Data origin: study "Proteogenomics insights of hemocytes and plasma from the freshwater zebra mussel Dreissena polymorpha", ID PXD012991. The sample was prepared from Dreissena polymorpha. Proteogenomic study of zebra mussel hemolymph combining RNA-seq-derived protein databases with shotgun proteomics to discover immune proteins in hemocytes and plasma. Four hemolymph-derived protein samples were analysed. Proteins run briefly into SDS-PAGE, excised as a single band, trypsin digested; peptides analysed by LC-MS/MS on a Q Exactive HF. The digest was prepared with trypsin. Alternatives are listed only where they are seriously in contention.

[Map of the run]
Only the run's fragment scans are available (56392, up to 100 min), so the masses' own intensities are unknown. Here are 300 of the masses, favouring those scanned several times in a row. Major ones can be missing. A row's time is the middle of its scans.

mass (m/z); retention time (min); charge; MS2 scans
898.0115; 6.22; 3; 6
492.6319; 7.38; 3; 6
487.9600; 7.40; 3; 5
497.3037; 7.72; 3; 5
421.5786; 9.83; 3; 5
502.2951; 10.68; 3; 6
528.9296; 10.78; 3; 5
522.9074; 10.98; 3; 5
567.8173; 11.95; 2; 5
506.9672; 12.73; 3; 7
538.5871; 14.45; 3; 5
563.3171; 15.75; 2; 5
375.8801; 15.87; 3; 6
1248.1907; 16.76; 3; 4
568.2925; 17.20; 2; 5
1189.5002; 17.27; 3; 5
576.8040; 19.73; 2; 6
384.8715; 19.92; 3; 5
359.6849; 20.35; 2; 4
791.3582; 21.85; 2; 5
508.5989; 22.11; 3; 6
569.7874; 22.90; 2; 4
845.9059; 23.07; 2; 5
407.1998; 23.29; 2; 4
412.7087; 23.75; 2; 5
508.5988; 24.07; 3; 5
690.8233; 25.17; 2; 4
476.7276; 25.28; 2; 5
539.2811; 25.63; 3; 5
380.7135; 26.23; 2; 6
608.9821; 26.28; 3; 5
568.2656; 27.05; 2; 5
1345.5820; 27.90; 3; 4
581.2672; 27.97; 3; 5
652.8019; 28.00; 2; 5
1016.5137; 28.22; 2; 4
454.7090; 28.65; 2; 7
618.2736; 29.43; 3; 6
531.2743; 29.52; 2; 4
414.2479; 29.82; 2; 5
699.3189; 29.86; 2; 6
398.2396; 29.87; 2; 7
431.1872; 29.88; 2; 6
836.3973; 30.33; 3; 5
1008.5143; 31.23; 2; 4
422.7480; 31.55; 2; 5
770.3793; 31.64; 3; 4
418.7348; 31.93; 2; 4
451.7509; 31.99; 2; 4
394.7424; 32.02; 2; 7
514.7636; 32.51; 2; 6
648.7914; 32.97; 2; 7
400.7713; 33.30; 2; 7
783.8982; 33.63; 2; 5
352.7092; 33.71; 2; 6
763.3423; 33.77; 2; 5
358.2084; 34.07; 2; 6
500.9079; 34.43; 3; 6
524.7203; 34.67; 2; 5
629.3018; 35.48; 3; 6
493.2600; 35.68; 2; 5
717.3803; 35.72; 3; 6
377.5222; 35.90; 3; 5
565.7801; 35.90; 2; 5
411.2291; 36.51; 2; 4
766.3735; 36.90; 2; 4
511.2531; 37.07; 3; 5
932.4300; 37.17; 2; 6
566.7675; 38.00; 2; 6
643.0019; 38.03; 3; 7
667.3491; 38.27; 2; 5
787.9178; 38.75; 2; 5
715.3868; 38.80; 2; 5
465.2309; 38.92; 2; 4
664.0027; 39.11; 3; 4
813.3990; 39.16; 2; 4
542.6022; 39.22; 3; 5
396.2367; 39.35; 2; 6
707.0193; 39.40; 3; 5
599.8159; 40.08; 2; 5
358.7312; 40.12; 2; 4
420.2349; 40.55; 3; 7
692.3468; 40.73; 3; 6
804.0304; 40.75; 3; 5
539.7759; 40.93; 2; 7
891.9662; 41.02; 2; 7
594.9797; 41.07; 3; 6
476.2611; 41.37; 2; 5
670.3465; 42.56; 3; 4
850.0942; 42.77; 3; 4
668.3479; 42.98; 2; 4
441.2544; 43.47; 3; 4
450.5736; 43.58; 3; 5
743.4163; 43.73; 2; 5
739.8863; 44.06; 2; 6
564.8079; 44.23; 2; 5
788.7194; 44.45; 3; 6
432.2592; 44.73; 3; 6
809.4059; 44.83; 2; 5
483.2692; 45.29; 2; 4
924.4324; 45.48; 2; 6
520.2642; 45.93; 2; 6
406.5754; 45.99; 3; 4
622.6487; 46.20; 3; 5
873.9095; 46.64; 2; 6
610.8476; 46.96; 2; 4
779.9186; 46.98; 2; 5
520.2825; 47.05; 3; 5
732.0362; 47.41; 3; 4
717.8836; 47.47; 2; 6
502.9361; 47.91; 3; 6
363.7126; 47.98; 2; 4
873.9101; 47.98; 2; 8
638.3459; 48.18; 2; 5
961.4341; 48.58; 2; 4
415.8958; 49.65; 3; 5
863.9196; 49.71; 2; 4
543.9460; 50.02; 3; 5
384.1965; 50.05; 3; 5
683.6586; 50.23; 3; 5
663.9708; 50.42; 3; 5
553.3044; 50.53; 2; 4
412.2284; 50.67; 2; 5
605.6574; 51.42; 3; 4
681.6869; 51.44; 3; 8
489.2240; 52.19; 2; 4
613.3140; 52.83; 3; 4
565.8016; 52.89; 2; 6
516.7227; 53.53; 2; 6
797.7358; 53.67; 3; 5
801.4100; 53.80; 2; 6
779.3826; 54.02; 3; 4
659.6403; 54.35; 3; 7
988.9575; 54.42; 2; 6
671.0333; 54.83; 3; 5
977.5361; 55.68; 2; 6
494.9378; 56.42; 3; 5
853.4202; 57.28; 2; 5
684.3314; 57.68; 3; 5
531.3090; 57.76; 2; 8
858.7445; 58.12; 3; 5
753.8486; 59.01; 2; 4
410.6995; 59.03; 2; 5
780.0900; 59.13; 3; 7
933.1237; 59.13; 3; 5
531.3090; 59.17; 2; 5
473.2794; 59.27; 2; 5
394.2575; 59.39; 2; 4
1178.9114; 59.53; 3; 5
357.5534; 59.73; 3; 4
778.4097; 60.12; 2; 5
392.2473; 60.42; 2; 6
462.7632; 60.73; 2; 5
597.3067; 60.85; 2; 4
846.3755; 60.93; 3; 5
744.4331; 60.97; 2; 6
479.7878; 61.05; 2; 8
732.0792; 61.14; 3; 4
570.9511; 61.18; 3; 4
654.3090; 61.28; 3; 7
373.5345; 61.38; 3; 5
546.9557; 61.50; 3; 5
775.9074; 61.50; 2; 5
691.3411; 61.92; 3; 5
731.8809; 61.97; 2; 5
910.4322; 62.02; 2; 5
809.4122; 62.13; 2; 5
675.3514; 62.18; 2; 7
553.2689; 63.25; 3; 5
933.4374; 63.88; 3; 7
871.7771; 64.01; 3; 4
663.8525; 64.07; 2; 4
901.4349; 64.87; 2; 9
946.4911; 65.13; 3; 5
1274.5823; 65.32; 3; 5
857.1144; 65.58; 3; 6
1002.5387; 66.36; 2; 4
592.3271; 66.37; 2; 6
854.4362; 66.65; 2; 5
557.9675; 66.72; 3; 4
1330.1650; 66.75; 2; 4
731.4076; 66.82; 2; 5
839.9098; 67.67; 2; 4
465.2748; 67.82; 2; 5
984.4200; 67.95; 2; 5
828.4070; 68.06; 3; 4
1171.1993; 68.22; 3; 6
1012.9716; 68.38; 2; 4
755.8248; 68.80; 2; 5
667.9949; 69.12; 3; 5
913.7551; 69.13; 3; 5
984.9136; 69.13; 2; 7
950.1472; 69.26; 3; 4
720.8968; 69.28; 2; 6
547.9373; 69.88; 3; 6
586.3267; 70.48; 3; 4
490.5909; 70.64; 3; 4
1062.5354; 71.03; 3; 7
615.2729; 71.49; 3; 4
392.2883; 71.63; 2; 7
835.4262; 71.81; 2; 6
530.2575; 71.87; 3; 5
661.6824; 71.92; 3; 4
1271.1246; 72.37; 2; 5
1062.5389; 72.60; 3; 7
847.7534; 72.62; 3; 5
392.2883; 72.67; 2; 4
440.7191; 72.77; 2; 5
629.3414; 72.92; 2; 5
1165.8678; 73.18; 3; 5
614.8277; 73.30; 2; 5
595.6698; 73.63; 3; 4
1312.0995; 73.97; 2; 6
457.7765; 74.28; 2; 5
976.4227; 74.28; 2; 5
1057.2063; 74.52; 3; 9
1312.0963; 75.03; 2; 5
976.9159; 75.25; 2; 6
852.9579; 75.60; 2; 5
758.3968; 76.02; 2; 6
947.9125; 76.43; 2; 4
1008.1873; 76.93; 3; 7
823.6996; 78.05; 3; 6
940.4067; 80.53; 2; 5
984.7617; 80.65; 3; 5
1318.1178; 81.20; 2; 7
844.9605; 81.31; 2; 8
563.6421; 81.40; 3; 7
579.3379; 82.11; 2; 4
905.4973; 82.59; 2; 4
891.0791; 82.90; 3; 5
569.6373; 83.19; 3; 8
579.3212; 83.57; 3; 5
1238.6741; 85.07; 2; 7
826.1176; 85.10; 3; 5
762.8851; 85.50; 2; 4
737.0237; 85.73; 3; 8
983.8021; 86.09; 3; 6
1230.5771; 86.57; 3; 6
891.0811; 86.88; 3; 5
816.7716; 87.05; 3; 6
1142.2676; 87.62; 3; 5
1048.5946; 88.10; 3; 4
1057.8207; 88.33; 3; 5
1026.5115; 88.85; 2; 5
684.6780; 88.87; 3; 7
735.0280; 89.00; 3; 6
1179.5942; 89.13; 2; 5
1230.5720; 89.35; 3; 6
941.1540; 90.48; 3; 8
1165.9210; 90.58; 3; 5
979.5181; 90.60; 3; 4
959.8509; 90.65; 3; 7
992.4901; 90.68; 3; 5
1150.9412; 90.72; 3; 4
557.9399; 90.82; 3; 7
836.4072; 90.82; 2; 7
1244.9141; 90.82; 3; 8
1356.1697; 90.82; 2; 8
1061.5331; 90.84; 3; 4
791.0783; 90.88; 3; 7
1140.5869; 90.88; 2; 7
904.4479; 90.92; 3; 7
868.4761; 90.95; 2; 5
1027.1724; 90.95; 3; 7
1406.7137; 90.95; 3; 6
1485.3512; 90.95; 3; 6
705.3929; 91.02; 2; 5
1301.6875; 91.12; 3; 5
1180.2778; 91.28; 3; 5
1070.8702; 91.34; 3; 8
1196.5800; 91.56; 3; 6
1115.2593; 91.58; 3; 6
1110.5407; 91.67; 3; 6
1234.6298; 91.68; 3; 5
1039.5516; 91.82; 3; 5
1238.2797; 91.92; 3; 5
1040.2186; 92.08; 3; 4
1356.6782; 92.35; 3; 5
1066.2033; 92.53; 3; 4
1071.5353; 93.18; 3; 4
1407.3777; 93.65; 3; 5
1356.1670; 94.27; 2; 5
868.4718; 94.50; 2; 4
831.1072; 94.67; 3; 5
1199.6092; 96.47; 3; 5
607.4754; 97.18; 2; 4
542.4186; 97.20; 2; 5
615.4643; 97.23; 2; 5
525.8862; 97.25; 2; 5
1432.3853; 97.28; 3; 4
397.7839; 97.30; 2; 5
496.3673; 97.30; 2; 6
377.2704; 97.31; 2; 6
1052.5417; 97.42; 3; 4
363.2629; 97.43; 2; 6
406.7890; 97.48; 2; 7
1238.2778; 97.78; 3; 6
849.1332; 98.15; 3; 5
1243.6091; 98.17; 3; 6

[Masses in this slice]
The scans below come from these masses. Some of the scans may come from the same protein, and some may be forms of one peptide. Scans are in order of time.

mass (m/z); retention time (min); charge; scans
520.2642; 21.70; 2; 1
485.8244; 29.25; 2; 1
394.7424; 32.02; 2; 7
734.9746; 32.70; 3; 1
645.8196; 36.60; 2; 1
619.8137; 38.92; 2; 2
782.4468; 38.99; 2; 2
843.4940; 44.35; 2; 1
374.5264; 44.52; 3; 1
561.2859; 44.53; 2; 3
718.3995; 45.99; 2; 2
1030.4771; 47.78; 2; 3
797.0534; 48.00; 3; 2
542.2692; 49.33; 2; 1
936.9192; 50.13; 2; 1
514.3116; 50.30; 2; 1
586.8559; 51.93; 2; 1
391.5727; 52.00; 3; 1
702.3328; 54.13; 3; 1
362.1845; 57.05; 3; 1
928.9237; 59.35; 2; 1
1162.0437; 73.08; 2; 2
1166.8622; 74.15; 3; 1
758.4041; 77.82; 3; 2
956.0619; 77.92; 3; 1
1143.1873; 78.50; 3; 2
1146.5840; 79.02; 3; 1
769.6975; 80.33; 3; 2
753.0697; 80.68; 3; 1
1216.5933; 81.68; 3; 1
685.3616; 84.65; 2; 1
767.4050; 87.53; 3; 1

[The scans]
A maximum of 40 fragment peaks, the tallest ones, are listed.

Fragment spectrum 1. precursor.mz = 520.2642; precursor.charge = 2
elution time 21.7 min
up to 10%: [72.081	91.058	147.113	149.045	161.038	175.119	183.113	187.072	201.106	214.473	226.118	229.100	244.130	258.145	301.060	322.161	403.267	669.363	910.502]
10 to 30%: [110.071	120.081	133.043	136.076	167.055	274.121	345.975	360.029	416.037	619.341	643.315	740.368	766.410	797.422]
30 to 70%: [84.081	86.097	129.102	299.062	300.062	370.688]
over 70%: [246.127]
Peak assignments:
147.11,y1 +K
403.27,y3 +KQ
619.34,y5 +TD
766.41,y6 +F
274.12,b2 +C(cam)I
129.10,y1-H2O
258.15,y2-NH3
133.04,a1
246.13,a2
84.08,imm K-NH3
86.10,imm L/I
120.08,imm F
What it could be: {"C(cam)IFTDKQK": "secure, 99%"}

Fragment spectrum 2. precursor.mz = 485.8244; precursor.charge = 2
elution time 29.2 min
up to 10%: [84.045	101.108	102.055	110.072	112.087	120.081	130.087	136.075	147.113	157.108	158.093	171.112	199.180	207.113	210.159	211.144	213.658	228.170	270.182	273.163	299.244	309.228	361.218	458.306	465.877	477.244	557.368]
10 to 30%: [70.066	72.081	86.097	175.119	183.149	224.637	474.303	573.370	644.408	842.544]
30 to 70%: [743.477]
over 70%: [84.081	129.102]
Peak assignments:
175.12,y1 +R
361.22,y3 +VS
474.30,y4 +I
573.37,y5 +V
644.41,y6 +A
743.48,y7 +V
842.54,y8 +V
228.17,b2 +KV
157.11,y1-H2O
158.09,y1-NH3
210.16,b2-H2O
211.14,b2-NH3
309.23,b3-H2O
101.11,a1
299.24,a3
171.11,internal VA
270.18,internal VVA
72.08,imm V
84.08,imm K-NH3
86.10,imm L/I
112.09,imm R-NH3
What it could be: {"KVVAVIVSR": "secure, 99%"}

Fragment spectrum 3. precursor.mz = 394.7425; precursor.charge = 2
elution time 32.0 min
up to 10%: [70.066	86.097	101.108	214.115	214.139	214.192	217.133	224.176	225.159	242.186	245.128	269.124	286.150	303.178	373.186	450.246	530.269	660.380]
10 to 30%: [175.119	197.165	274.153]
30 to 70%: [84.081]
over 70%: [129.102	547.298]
Peak assignments: -
What it could be: unknown

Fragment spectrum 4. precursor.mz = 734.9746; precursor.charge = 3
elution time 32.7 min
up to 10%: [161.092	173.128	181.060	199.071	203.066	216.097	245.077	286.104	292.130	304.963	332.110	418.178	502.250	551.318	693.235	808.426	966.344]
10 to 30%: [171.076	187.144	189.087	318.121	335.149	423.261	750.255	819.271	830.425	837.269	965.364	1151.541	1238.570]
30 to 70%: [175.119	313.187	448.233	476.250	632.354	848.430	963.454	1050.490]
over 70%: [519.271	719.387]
Peak assignments:
175.12,y1 +R
335.15,y2 +C(cam)
448.23,y3 +L
519.27,y4 +A
632.35,y5 +I
719.39,y6 +S
848.43,y7 +E
963.45,y8 +D
1050.49,y9 +S
1151.54,y10 +T
1238.57,y11 +S
418.18,b3 +KC(cam)E
693.24,b5 +C(cam)D
750.26,b6 +G
318.12,y2-NH3
502.25,y4-NH3
830.43,y7-H2O
819.27,b7-H2O
161.09,internal ST-CO
171.08,internal ST-H2O
189.09,internal ST
203.07,internal SD
216.10,internal SQ
245.08,internal DE
332.11,internal SDE
What it could be: {"KC(cam)EC(cam)DGSQSTSDESIALC(cam)R": "secure, 99%"}

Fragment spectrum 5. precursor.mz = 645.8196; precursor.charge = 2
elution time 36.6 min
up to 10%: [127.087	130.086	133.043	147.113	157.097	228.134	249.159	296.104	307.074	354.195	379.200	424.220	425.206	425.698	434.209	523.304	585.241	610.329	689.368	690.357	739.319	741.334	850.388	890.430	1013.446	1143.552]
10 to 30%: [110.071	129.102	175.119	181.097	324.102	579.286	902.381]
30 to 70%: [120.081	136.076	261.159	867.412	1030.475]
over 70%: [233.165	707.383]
Peak assignments:
147.11,y1 +K
610.33,y5
707.38,y6 +P
354.20,y6^2+
867.41,y7 +C(cam)
434.21,y7^2+
1030.48,y8 +Y
1143.55,y9 +L
261.16,b2 +FL
424.22,b3 +Y
129.10,y1-H2O
130.09,y1-NH3
689.37,y6-H2O
690.36,y6-NH3
850.39,y7-NH3
425.21,y7-H2O^2+
425.70,y7-NH3^2+
1013.45,y8-NH3
233.17,a2
296.10,internal YC(cam)-CO
324.10,internal YC(cam)
120.08,imm F
133.04,imm C(cam)
136.08,imm Y
What it could be: {"FLYC(cam)PSGYRK": "secure, 99%"}

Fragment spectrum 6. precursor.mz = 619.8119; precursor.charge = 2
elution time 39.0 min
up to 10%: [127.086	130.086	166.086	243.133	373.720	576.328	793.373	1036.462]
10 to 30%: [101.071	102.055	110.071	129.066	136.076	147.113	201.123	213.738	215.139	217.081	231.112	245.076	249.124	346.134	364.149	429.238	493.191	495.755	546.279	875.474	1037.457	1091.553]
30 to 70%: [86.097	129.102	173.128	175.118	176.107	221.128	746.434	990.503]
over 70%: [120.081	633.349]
Peak assignments:
175.12,y1 +R
576.33,y4 +C(cam)IK
633.35,y5 +G
746.43,y6 +L
373.72,y6^2+
875.47,y7 +E
990.50,y8 +D
495.76,y8^2+
1091.55,y9 +T
546.28,y9^2+
249.12,b2 +FT
364.15,b3 +D
493.19,b4 +E
429.24,y7-H2O^2+
231.11,b2-H2O
221.13,a2
215.14,internal EL-CO
217.08,internal TD
243.13,internal EL
245.08,internal DE
86.10,imm L/I
102.06,imm E
120.08,imm F
What it could be: {"FTDELGC(cam)IKR": "secure, 99%"}

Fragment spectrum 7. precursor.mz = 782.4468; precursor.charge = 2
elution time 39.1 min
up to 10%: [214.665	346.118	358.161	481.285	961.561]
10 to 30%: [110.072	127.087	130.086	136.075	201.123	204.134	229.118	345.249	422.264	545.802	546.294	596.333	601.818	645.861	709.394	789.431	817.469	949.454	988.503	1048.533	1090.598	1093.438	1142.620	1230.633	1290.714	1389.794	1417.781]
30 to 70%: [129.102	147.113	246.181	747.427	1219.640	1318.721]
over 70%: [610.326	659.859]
Peak assignments:
147.11,y1 +K
246.18,y2 +V
345.25,y3 +V
817.47,y7
1142.62,y10 +PID
422.26,b3 +KHR
747.43,b6 +PID
961.56,b8 +TL
481.29,b8^2+
1090.60,b9 +E
545.80,b9^2+
1219.64,b10 +E
610.33,b10^2+
1318.72,b11 +V
659.86,b11^2+
1417.78,b12 +V
709.39,b12^2+
129.10,y1-H2O
130.09,y1-NH3
601.82,b10-NH3^2+
1290.71,a11
1389.79,a12
201.12,internal ID-CO
229.12,internal ID
358.16,internal EEV
110.07,imm H
What it could be: {"KHRPIDTLEEVVK": "secure, 99%"}

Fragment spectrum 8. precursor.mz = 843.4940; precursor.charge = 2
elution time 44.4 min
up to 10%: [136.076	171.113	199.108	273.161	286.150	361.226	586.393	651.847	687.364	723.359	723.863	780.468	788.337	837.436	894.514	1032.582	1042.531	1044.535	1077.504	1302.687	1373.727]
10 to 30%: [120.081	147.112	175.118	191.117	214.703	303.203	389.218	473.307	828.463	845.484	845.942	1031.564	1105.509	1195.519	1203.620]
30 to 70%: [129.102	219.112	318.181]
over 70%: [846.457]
Peak assignments: -
What it could be: no peptide assigned

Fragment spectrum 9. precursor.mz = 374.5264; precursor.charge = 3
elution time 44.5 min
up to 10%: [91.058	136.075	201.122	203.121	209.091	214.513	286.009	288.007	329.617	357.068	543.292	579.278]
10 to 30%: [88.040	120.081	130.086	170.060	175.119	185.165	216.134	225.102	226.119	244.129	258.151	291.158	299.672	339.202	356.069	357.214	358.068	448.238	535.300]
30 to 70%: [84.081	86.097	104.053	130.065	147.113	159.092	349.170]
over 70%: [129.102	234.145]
Peak assignments:
147.11,y1 +K
234.15,y2 +S
349.17,y3 +D
448.24,y4 +V
579.28,y5 +M
244.13,b2 +DK
357.21,b3 +I
543.29,b4 +W
129.10,y1-H2O
130.09,y1-NH3
226.12,b2-H2O
339.20,b3-H2O
88.04,a1
216.13,a2
84.08,imm K-NH3
86.10,imm L/I
104.05,imm M
159.09,imm W
What it could be: {"DKIWMVDSK": "secure, 99%"}

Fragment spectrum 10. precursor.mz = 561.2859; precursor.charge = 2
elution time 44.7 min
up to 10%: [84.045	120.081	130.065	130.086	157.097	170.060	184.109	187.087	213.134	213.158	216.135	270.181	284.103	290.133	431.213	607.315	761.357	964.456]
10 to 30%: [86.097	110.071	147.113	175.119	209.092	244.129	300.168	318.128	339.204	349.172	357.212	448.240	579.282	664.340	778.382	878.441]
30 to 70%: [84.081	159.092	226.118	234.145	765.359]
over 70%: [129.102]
Same neutral mass as scan 9, at another charge and at about the same time. The peaks in common include scan 9's b2, b3, y1, y2, y3, y4 and y5.
Peak assignments:
147.11,y1 +K
234.15,y2 +S
349.17,y3 +D
448.24,y4 +V
579.28,y5 +M
765.36,y6 +W
878.44,y7 +I
244.13,b2 +DK
357.21,b3 +I
129.10,y1-H2O
130.09,y1-NH3
431.21,y4-NH3
226.12,b2-H2O
339.20,b3-H2O
216.14,a2
290.13,internal WM-CO
300.17,internal IW
318.13,internal WM
84.08,imm K-NH3
86.10,imm L/I
159.09,imm W
What it could be: {"DKIWMVDSK": "secure, 99%"}

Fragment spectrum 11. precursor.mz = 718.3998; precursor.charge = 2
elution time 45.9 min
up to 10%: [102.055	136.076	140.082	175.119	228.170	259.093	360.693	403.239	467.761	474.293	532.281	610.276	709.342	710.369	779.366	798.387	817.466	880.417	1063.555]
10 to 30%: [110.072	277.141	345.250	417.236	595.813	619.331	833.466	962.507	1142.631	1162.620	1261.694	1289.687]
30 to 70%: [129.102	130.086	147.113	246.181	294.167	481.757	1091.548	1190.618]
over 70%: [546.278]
Compared with scan 7, this peptide measures about 128.09 Da lighter. Shared peaks include that scan's y1, y2, y3, y7 and y10. Shifted by that mass, divided by the ion's charge: scan 7's b3 to 294.17 (b2 here), b6 to 619.33 (b5 here), b8 to 833.47 (b7 here), b8^2+ to 417.24 (b7^2+ here), b9 to 962.51 (b8 here).
Peak assignments:
147.11,y1 +K
246.18,y2 +V
345.25,y3 +V
474.29,y4 +E
817.47,y7 +TLE
1142.63,y10 +PID
294.17,b2 +HR
619.33,b5 +PID
360.69,b6^2+ +T
833.47,b7 +L
417.24,b7^2+
962.51,b8 +E
481.76,b8^2+
1091.55,b9 +E
546.28,b9^2+
1190.62,b10 +V
595.81,b10^2+
1289.69,b11 +V
129.10,y1-H2O
130.09,y1-NH3
228.17,y2-H2O
277.14,b2-NH3
1063.56,a9
1162.62,a10
1261.69,a11
259.09,internal EE
102.06,imm E
110.07,imm H
What it could be: {"HRPIDTLEEVVK": "secure, 99%"}

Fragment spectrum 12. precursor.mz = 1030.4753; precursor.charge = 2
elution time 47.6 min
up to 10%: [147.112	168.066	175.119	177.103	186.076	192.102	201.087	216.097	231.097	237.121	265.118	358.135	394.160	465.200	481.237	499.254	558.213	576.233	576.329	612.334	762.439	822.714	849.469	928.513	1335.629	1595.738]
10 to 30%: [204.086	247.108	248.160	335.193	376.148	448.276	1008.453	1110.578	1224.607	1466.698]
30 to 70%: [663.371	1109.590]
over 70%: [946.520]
Peak assignments:
147.11,y1 +K
248.16,y2 +T
335.19,y3 +S
448.28,y4 +I
576.33,y5 +Q
663.37,y6 +S
762.44,y7 +V
849.47,y8 +S
946.52,y9 +P
1109.59,y10 +Y
1224.61,y11 +D
1466.70,y13 +NQ
1595.74,y14 +E
265.12,b2 +YT
394.16,b3 +E
465.20,b4 +A
928.51,y9-H2O
1335.63,y12-NH3
247.11,b2-H2O
376.15,b3-H2O
576.23,b5-H2O
237.12,a2
201.09,internal EA
216.10,internal SQ
231.10,internal TE
358.14,internal NQD
499.25,internal PSVSQ
612.33,internal PSVSQI
What it could be: {"YTEAENQDYPSVSQISTK": "secure, 99%"}

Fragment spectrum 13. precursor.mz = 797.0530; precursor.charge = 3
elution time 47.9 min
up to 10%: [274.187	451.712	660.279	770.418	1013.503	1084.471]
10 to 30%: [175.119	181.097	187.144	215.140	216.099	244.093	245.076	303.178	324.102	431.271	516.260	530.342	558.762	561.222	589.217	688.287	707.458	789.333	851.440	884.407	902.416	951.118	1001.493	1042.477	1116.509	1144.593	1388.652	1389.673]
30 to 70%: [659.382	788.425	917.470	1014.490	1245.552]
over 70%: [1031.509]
Peak assignments:
175.12,y1 +R
303.18,y2 +Q
431.27,y3 +K
530.34,y4 +V
659.38,y5 +E
788.43,y6 +E
917.47,y7 +E
1031.51,y8 +N
516.26,y8^2+
1144.59,y9 +I
1388.65,y11 +DE
851.44,y14^2+ +TLV
324.10,b2 +YC(cam)
589.22,b4 +QH
688.29,b5 +V
789.33,b6 +T
902.42,b7 +L
451.71,b7^2+
1001.49,b8 +V
1116.51,b9 +D
558.76,b9^2+
1245.55,b10 +E
770.42,y6-H2O
1013.50,y8-H2O
1014.49,y8-NH3
884.41,b7-H2O
561.22,a4
187.14,internal TL-CO
215.14,internal TL
216.10,internal NE-CO
244.09,internal NE
245.08,internal DE
What it could be: {"YC(cam)QHVTLVDEINEEEVKQR": "secure, 99%"}

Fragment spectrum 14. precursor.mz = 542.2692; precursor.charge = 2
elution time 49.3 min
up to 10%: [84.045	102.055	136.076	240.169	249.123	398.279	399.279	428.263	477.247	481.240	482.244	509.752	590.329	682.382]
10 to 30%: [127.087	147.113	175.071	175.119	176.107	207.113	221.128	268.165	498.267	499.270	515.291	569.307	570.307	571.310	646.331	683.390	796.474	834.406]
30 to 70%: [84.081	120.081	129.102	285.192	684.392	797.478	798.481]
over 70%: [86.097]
Peak assignments:
147.11,y1 +K
477.25,y4 +GC(cam)I
590.33,y5 +L
834.41,y7 +DE
249.12,b2 +FT
129.10,y1-H2O
221.13,a2
84.05,imm E-H2O
84.08,imm K-NH3
86.10,imm L/I
102.06,imm E
120.08,imm F
What it could be: {"FTDELGC(cam)IK via the M+1 peak": "uncertain, 55%", "something else": "uncertain, 45%"}

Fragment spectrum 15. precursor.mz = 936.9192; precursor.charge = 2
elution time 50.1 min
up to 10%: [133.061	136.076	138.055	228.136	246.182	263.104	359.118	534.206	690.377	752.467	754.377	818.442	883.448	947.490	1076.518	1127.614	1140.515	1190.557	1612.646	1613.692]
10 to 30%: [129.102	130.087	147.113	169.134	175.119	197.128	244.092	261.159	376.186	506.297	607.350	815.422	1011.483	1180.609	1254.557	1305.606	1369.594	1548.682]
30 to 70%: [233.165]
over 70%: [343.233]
Peak assignments:
147.11,y1 +K
246.18,y2 +V
343.23,y3 +P
506.30,y4 +Y
607.35,y5 +T
754.38,y6 +M(ox)
1011.48,y8 +EQ
1140.52,y9 +E
1254.56,y10 +N
1369.59,y11 +D
261.16,b2 +LF
376.19,b3 +D
129.10,y1-H2O
130.09,y1-NH3
690.38,y6-CH4SO
818.44,y7-CH4SO
1076.52,y9-CH4SO
1548.68,y13-CH4SO
233.17,a2
169.13,internal PV-CO
197.13,internal PV
244.09,internal DQ
263.10,internal FD
359.12,internal DQD
136.08,imm Y
What it could be: {"LFDQDNEEQM(ox)TYPVK": "secure, 99%"}

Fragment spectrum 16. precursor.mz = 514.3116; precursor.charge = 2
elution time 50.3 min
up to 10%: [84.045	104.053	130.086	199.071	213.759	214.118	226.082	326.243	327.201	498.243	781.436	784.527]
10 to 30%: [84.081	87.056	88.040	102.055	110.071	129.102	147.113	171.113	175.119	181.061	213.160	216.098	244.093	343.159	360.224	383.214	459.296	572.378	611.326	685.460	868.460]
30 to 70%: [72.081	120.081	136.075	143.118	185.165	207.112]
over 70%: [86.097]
Peak assignments:
147.11,y1 +K
360.22,y3 +NV
459.30,y4 +V
572.38,y5 +L
685.46,y6 +I
784.53,y7 +V
244.09,b2 +NE
343.16,b3 +V
129.10,y1-H2O
130.09,y1-NH3
226.08,b2-H2O
87.06,a1
216.10,a2
214.12,internal VN
326.24,internal VIL
327.20,internal LVN
72.08,imm V
84.05,imm E-H2O
84.08,imm K-NH3
86.10,imm L/I
102.06,imm E
What it could be: {"NEVILVNVK": "secure, 99%"}
Apparently also in the isolation window: VIGIEC(cam)SGIIDHAR [z=3] - y1 175.12, b2 213.16, y3 383.21, y4 498.24, y5 611.33, y7 781.44, y8 868.46

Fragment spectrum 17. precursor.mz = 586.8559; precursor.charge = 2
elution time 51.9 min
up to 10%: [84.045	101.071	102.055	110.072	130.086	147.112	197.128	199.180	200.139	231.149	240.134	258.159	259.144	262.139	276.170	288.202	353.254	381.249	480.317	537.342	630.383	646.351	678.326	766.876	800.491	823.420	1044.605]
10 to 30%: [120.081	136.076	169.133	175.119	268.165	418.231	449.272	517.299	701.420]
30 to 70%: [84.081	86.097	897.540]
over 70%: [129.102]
Peak assignments:
147.11,y1 +K
262.14,y2 +D
418.23,y4 +GV
517.30,y5 +V
630.38,y6 +I
701.42,y7 +A
800.49,y8 +V
897.54,y9 +P
449.27,y9^2+
1044.61,y10 +F
276.17,b2 +KF
129.10,y1-H2O
130.09,y1-NH3
258.16,b2-H2O
259.14,b2-NH3
169.13,internal PV-CO
197.13,internal PV
268.17,internal PVA
381.25,internal PVAI
480.32,internal PVAIV
537.34,internal PVAIVG
84.08,imm K-NH3
86.10,imm L/I
120.08,imm F
What it could be: {"KFPVAIVGVDK": "secure, 99%"}

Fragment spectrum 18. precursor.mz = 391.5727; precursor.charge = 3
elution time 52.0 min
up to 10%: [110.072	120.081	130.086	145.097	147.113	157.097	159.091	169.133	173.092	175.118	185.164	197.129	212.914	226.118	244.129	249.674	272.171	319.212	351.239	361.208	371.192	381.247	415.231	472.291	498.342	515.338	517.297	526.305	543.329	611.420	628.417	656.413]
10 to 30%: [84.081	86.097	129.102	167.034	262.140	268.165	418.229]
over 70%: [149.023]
The same neutral mass as scan 17, in a different charge state and at about the same time. Shared peaks include scan 17's y1, y2, y4 and y5.
Peak assignments:
147.11,y1 +K
262.14,y2 +D
361.21,y3 +V
418.23,y4 +G
517.30,y5 +V
472.29,b4
543.33,b5 +A
272.17,b5^2+
656.41,b6 +I
129.10,y1-H2O
130.09,y1-NH3
244.13,y2-H2O
526.31,b5-NH3
515.34,a5
628.42,a6
268.17,internal PVA
371.19,internal VGVD
381.25,internal PVAI
415.23,internal FPVA
84.08,imm K-NH3
86.10,imm L/I
120.08,imm F
What it could be: {"KFPVAIVGVDK": "secure, 99%"}

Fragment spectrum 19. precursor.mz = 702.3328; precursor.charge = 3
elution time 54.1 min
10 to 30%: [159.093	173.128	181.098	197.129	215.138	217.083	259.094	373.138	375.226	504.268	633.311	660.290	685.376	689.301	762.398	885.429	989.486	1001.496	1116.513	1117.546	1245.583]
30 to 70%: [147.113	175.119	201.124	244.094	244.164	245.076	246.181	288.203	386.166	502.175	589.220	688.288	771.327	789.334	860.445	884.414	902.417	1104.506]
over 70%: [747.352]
Compared with scan 13, the neutral mass is about 284.16 Da lighter. Recurring here: scan 13's b4, b5, b6, b7, b8 and b9. Moved by the same mass: that scan's y3 to 147.11 (y1 here), y4 to 246.18 (y2 here), y5 to 375.23 (y3 here), y6 to 504.27 (y4 here), y7 to 633.31 (y5 here).
Peak assignments:
147.11,y1 +K
246.18,y2 +V
375.23,y3 +E
504.27,y4 +E
633.31,y5 +E
747.35,y6 +N
860.45,y7 +I
989.49,y8 +E
1104.51,y9 +D
589.22,b4
688.29,b5 +V
789.33,b6 +T
902.42,b7 +L
1001.50,b8 +V
1116.51,b9 +D
771.33,b6-H2O
386.17,b6-H2O^2+
884.41,b7-H2O
660.29,a5
173.13,internal VT-CO
197.13,internal TL-H2O
201.12,internal VT
215.14,internal TL
217.08,internal DE-CO
244.09,internal NE
245.08,internal DE
259.09,internal EE
373.14,internal NEE
502.18,internal NEEE
What it could be: {"YC(cam)QHVTLVDEINEEEVK": "secure, 99%"}

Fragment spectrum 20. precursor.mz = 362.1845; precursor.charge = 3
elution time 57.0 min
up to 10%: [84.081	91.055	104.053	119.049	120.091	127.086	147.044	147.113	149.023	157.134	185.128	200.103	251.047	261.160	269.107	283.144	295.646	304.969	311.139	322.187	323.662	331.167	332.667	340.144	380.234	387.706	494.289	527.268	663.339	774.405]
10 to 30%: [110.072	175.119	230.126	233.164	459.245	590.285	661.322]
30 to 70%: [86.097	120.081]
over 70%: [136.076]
Peak assignments:
175.12,y1 +R
322.19,y2 +F
459.25,y3 +H
230.13,y3^2+
590.29,y4 +M
295.65,y4^2+
661.32,y5 +A
331.17,y5^2+
774.41,y6 +L
387.71,y6^2+
311.14,b2 +YF
283.14,a2
157.13,internal LA-CO
185.13,internal LA
233.16,internal FL-CO
261.16,internal FL
269.11,internal MH
340.14,internal AMH
86.10,imm L/I
104.05,imm M
110.07,imm H
120.08,imm F
136.08,imm Y
What it could be: {"YFLAMHFR": "secure, 99%"}

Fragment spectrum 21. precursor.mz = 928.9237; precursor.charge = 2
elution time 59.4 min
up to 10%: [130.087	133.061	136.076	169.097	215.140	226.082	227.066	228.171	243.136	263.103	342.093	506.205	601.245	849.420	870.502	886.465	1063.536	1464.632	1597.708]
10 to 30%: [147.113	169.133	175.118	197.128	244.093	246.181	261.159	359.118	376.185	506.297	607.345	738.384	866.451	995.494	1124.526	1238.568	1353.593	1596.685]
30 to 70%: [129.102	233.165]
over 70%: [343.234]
Relative to scan 15, this peptide measures about 15.99 Da lighter. Recurring here: scan 15's b2, b3, y1, y2, y3, y4 and y5. Moved by the same mass: scan 15's y6 to 738.38, y8 to 995.49, y9 to 1124.53, y10 to 1238.57, y11 to 1353.59.
Peak assignments:
147.11,y1 +K
246.18,y2 +V
343.23,y3 +P
506.30,y4 +Y
607.35,y5 +T
738.38,y6 +M
866.45,y7 +Q
995.49,y8 +E
1124.53,y9 +E
1238.57,y10 +N
1353.59,y11 +D
1596.69,y13 +DQ
261.16,b2 +LF
376.19,b3 +D
129.10,y1-H2O
130.09,y1-NH3
228.17,y2-H2O
849.42,y7-NH3
1464.63,y12-NH3
233.17,a2
169.13,internal PV-CO
197.13,internal PV
244.09,internal DQ
263.10,internal FD
359.12,internal DQD
136.08,imm Y
What it could be: {"LFDQDNEEQMTYPVK": "secure, 99%"}

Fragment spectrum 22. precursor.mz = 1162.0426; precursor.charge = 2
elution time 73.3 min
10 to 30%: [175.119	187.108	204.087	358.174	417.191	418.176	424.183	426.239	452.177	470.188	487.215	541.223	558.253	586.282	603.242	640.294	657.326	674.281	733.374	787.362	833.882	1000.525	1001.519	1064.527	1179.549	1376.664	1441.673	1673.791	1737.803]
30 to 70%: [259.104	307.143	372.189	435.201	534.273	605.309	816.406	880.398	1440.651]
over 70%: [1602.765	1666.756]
Peak assignments:
307.14,y2 +C(cam)K
435.20,y3 +Q
534.27,y4 +V
605.31,y5 +A
733.37,y6 +Q
880.40,y7 +M(ox)
1064.53,y9 +AI
1179.55,y10 +D
1440.65,y13 +GGF
1666.76,y15 +PE
833.88,y15^2+
1737.80,y16 +A
187.11,b2 +VS
358.17,b4 +GN
586.28,b6 +LD
657.33,b7 +A
417.19,y3-H2O
418.18,y3-NH3
816.41,y7-CH4SO
1000.53,y9-CH4SO
1376.66,y13-CH4SO
1602.77,y15-CH4SO
1673.79,y16-CH4SO
640.29,b7-NH3
259.10,internal SGN
372.19,internal SGNL
603.24,internal PEGGFD
What it could be: {"VSGNLDAPEGGFDAIM(ox)QAVQC(cam)K": "secure, 99%"}

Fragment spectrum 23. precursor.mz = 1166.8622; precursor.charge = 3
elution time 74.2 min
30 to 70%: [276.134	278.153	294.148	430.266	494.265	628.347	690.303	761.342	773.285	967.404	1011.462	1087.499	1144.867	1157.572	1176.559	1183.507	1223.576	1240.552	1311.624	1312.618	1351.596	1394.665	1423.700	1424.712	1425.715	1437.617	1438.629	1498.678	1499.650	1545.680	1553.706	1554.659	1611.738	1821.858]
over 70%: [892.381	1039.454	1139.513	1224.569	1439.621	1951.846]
Peak assignments: -
What it could be: unknown
Several fragments fit a peptide of similar m/z: FRC(cam)PEAMFQPSFLGMESAGIHETTYNSIM(ox)K [z=3] - y2 294.15, y4 494.27, b5 690.30, b6 761.34, b7 892.38, b8 1039.45, b11 1351.60, b13 1611.74

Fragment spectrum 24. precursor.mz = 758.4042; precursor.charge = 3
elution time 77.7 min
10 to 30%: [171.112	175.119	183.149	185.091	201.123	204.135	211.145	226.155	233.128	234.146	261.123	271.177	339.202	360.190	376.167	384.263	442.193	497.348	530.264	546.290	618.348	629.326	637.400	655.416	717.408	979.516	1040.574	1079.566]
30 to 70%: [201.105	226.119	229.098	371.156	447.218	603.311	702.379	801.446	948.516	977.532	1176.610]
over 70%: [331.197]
Peak assignments:
234.15,y2 +SK
331.20,y3 +P
618.35,y6 +STV
717.41,y7 +V
977.53,y9 +PY
171.11,b2 +LG
603.31,y11-H2O^2+
360.19,internal PYV
What it could be: {"LGFGSFVDKVVM(ox)PYVSTVPSK": "probable, 90%"}

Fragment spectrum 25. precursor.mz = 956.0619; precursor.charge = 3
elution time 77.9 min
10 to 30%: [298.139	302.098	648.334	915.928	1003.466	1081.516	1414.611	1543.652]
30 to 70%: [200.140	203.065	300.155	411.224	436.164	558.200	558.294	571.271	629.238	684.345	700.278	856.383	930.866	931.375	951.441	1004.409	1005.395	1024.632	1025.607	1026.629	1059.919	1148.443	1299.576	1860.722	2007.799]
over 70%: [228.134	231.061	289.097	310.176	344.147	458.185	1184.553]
Peak assignments:
310.18,y2 +YK
411.22,y3 +T
558.29,y4 +F
1184.55,y8
1299.58,y9 +D
1414.61,y10 +D
1543.65,y11 +E
1860.72,y14 +SDD
930.87,y14^2+
2007.80,y15 +F
1004.41,y15^2+
1148.44,y17^2+ +C(cam)Q
231.06,b2 +DD
344.15,b3 +L
458.19,b4 +N
571.27,b5 +L
1059.92,y16-NH3^2+
203.07,a2
200.14,internal LN-CO
228.13,internal LN
289.10,internal C(cam)Q
436.16,internal C(cam)QF
931.38,y14^2+ isotope
What it could be: {"DDLNLC(cam)QFSDDEDDC(cam)RYFFTYK": "secure, 99%"}

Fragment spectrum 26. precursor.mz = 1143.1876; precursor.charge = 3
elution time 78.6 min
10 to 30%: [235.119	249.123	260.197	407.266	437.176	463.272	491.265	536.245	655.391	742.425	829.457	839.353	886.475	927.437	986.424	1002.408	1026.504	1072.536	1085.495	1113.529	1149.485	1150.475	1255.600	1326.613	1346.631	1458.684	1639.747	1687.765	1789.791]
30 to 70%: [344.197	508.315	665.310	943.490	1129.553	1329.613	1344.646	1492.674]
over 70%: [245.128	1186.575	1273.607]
Peak assignments: -
What it could be: no reliable match

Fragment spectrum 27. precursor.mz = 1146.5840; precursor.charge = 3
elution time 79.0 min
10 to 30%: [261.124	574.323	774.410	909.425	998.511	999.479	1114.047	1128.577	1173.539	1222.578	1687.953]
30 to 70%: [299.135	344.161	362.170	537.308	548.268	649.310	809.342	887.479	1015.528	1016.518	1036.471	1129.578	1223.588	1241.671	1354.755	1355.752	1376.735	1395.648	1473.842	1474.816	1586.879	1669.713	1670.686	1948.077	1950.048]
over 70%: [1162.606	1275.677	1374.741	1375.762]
Peak assignments:
537.31,y4
887.48,y7 +NHV
1015.53,y8 +Q
1162.61,y9 +F
1275.68,y10 +L
1374.74,y11 +V
1473.84,y12 +V
1586.88,y13 +L
1687.95,y14 +T
1948.08,y16 +PY
998.51,y8-NH3
299.14,b3-H2O
344.16,internal PYT-H2O
362.17,internal PYT
574.32,internal PYTLV
What it could be: {"STQAGGNQSIQSGGSQPYTLVVLFQNHVYNLK via the M+2 peak": "favoured, 80%", "something else": "outside chance, 20%"}

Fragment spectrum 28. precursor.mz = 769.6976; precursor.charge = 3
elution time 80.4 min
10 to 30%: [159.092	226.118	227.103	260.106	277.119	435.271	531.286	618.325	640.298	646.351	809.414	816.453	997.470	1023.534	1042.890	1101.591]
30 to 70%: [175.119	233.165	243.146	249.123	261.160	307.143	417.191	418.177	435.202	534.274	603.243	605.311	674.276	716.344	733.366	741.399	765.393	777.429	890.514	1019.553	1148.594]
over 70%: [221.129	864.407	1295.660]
Relative to scan 22, this peptide measures about 16.00 Da lighter. The peaks in common include that scan's y2, y3, y4, y5 and y6. Shifted by that mass: that scan's y7 to 864.41.
Peak assignments:
307.14,y2 +C(cam)K
435.20,y3 +Q
534.27,y4 +V
605.31,y5 +A
733.37,y6 +Q
864.41,y7 +M
417.19,y3-H2O
418.18,y3-NH3
716.34,y6-NH3
226.12,b3-H2O
640.30,b7-NH3
603.24,internal PEGGFD
What it could be: {"VSGNLDAPEGGFDAIMQAVQC(cam)K": "probable, 90%"}

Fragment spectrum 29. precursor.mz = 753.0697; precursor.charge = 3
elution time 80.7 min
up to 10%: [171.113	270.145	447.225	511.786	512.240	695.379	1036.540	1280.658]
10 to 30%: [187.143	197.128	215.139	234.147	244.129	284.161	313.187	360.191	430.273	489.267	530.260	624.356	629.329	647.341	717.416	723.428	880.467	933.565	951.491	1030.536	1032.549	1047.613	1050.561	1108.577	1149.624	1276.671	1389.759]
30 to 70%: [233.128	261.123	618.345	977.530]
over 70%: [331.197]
Compared with scan 24, this peptide measures about 16.00 Da lighter. Recurring here: scan 24's b2, y2, y3, y6, y7 and y9.
Peak assignments:
234.15,y2 +SK
331.20,y3 +P
430.27,y4 +V
618.35,y6 +ST
717.42,y7 +V
880.47,y8 +Y
977.53,y9 +P
489.27,y9^2+
1108.58,y10 +M
647.34,y18^3+
171.11,b2 +LG
951.49,b9
1050.56,b10 +V
1149.62,b11 +V
1280.66,b12 +M
313.19,y3-H2O
1032.55,b10-H2O
197.13,internal VP
233.13,internal PY-CO
244.13,internal DK
261.12,internal PY
284.16,internal VPS
360.19,internal PYV
447.23,internal PYVS
What it could be: {"LGFGSFVDKVVMPYVSTVPSK": "secure, 99%"}

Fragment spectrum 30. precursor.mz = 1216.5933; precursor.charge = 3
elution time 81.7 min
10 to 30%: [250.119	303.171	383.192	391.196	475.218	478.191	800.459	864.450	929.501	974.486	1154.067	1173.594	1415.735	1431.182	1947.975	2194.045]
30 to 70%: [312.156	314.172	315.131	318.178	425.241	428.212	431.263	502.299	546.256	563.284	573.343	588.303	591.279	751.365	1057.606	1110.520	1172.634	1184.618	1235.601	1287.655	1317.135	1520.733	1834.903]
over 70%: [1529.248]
Peak assignments:
318.18,y3 +GNK
431.26,y4 +L
502.30,y5 +A
573.34,y6 +A
800.46,y8 +NL
929.50,y9 +E
1057.61,y10 +K
1172.63,y11 +D
1287.66,y12 +D
1415.74,y13 +K
1834.90,y17
1947.98,y18 +L
974.49,y18^2+
2194.05,y20 +MD
1154.07,y21^2+ +L
1235.60,y22^2+ +Y
1317.14,y23^2+ +Y
1431.18,y25^2+ +DL
1529.25,y27^2+ +PV
314.17,b3 +LAE
428.21,b4 +N
591.28,b5 +Y
1520.73,y27-NH3^2+
563.28,a5
312.16,internal PVD
315.13,internal AEN
425.24,internal PVDL
475.22,internal YPVD
478.19,internal AENY
588.30,internal PVDLY
751.37,internal PVDLYY
What it could be: {"LAENYPVDLYYLMDLSNSMKDDKENLAALGNK": "secure, 99%"}

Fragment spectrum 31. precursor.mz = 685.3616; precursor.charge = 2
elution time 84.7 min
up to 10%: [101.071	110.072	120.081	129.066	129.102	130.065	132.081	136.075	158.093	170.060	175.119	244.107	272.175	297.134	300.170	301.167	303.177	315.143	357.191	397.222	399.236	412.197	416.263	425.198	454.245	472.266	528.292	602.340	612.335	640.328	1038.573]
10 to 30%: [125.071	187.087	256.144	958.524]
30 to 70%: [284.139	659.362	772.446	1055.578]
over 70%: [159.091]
Peak assignments:
175.12,y1 +R
303.18,y3 +GA
416.26,y4 +I
602.34,y5 +W
659.36,y6 +G
772.45,y7 +I
958.52,y8 +W
1055.58,y9 +P
528.29,y9^2+
129.07,b2 +GA
315.14,b3 +W
412.20,b4 +P
158.09,y1-NH3
399.24,y4-NH3
297.13,b3-H2O
101.07,a2
244.11,internal GW
256.14,internal WP-CO
272.18,internal WI-CO
284.14,internal WP
300.17,internal WI
357.19,internal WIG
397.22,internal PWI
454.25,internal PWIG
640.33,internal PWIGW
159.09,imm W
What it could be: {"GAWPWIGWIGAR": "secure, 99%"}

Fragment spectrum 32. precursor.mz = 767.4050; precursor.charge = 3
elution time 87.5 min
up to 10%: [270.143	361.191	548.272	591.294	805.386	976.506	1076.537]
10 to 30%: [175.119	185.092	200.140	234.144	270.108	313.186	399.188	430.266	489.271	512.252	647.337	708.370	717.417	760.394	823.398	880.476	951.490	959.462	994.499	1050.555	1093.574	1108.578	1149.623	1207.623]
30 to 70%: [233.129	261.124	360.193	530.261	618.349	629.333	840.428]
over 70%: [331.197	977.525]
Compared with scan 29, the neutral mass is about 43.01 Da heavier. Shared peaks include scan 29's y3, y4, y6, y7, y8, y9, y9^2+ and y10. Moved by the same mass: that scan's b9 to 994.50, b10 to 1093.57.
Peak assignments:
234.14,y2 +SK
331.20,y3 +P
430.27,y4 +V
618.35,y6 +ST
717.42,y7 +V
880.48,y8 +Y
977.53,y9 +P
489.27,y9^2+
1108.58,y10 +M
1207.62,y11 +V
708.37,b7
823.40,b8 +D
994.50,b9 +K(carb)
1093.57,b10 +V
313.19,y3-H2O
591.29,b6-H2O
805.39,b8-H2O
976.51,b9-H2O
1076.54,b10-NH3
185.09,internal PS
233.13,internal PY-CO
261.12,internal PY
360.19,internal PYV
548.27,internal PYVST
647.34,internal PYVSTV
What it could be: {"LGFGSFVDK(carb)VVMPYVSTVPSK": "probable, 90%"}

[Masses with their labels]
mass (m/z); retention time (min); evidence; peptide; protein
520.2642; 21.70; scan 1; C(cam)IFTDKQK; Uncharacterized protein (A0A9D4GE57)
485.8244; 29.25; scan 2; KVVAVIVSR; Uncharacterized protein (A0A9D4GE57)
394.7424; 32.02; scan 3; unassigned; -
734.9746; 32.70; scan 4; KC(cam)EC(cam)DGSQSTSDESIALC(cam)R; Integrin beta (A0A9D4MDC5)
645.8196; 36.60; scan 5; FLYC(cam)PSGYRK; Uncharacterized protein (A0A9D4LQP6)
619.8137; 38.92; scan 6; FTDELGC(cam)IKR; Uncharacterized protein (A0A9D4GE57)
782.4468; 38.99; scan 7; KHRPIDTLEEVVK; Malic enzyme NAD-binding domain-containing protein (A0A9D4CIQ5)
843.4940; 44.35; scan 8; unassigned; -
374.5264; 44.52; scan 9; DKIWMVDSK; Malic enzyme NAD-binding domain-containing protein (A0A9D4CIQ5)
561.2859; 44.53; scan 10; DKIWMVDSK; Malic enzyme NAD-binding domain-containing protein (A0A9D4CIQ5)
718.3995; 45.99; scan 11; HRPIDTLEEVVK; Malic enzyme NAD-binding domain-containing protein (A0A9D4CIQ5)
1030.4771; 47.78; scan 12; YTEAENQDYPSVSQISTK; Integrin beta (A0A9D4MDC5)
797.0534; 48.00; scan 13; YC(cam)QHVTLVDEINEEEVKQR; Integrin beta (A0A9D4MDC5)
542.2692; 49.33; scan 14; FTDELGC(cam)IK via the M+1 peak (uncertain); Uncharacterized protein (A0A9D4GE57), if the peptide is right
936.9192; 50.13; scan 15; LFDQDNEEQM(ox)TYPVK; C3/C5 convertase (A0A9D4J5J2)
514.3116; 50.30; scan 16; NEVILVNVK; SH2 domain-containing protein (A0A9D4IXH9)
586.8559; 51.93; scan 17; KFPVAIVGVDK; SH2 domain-containing protein (A0A9D4IXH9)
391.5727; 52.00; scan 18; KFPVAIVGVDK; SH2 domain-containing protein (A0A9D4IXH9)
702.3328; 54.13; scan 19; YC(cam)QHVTLVDEINEEEVK; Integrin beta (A0A9D4MDC5)
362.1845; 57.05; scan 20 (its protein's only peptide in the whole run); YFLAMHFR; Lysosome-associated membrane glycoprotein 5 (A0A9D4FZF3) (rests on one peptide)
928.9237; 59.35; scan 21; LFDQDNEEQMTYPVK; C3/C5 convertase (A0A9D4J5J2)
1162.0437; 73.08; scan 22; VSGNLDAPEGGFDAIM(ox)QAVQC(cam)K; Integrin beta (A0A9D4MDC5)
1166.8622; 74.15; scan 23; unassigned; -
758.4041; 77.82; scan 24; LGFGSFVDKVVM(ox)PYVSTVPSK; Integrin beta (A0A9D4MDC5)
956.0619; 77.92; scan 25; DDLNLC(cam)QFSDDEDDC(cam)RYFFTYK; Integrin beta (A0A9D4MDC5)
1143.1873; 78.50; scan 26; unassigned; -
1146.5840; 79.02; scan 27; STQAGGNQSIQSGGSQPYTLVVLFQNHVYNLK via the M+2 peak (uncertain); SH2 domain-containing protein (A0A9D4IXH9), if the peptide is right
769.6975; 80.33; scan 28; VSGNLDAPEGGFDAIMQAVQC(cam)K; Integrin beta (A0A9D4MDC5)
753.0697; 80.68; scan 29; LGFGSFVDKVVMPYVSTVPSK; Integrin beta (A0A9D4MDC5)
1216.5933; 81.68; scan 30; LAENYPVDLYYLMDLSNSMKDDKENLAALGNK; Integrin beta (A0A9D4MDC5)
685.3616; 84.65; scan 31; GAWPWIGWIGAR; C3/C5 convertase (A0A9D4J5J2)
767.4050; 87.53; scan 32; LGFGSFVDK(carb)VVMPYVSTVPSK; Integrin beta (A0A9D4MDC5)

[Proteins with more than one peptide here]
- Scans 1, 2 and 6: 3 peptides of Uncharacterized protein (DPMN_143675, A0A9D4GE57). These scans cover residues 22-31, 214-221 and 238-246 of its 281 residues. Scan 14 may belong here too.
- Scans 4, 12, 13, 19, 22, 24, 25, 28, 29, 30 and 32: 8 peptides of Integrin beta (DPMN_036861, A0A9D4MDC5). These scans cover residues 5-36, 50-70, 106-127, 175-192, 367-385 and 537-577 of its 680 residues.
- Scans 7, 9, 10 and 11: 3 peptides of Malic enzyme NAD-binding domain-containing protein (DPMN_050874, A0A9D4CIQ5). These scans cover residues 13-21 and 43-55 of its 70 residues.
- Scans 15, 21 and 31: 2 peptides of C3/C5 convertase (DPMN_149684, A0A9D4J5J2). These scans cover residues 407-418 and 466-480 of its 741 residues.
- Scans 16, 17 and 18: 2 peptides of SH2 domain-containing protein (DPMN_168722, A0A9D4IXH9). These scans cover residues 433-441 and 452-462 of its 462 residues. Scan 27 may belong here too.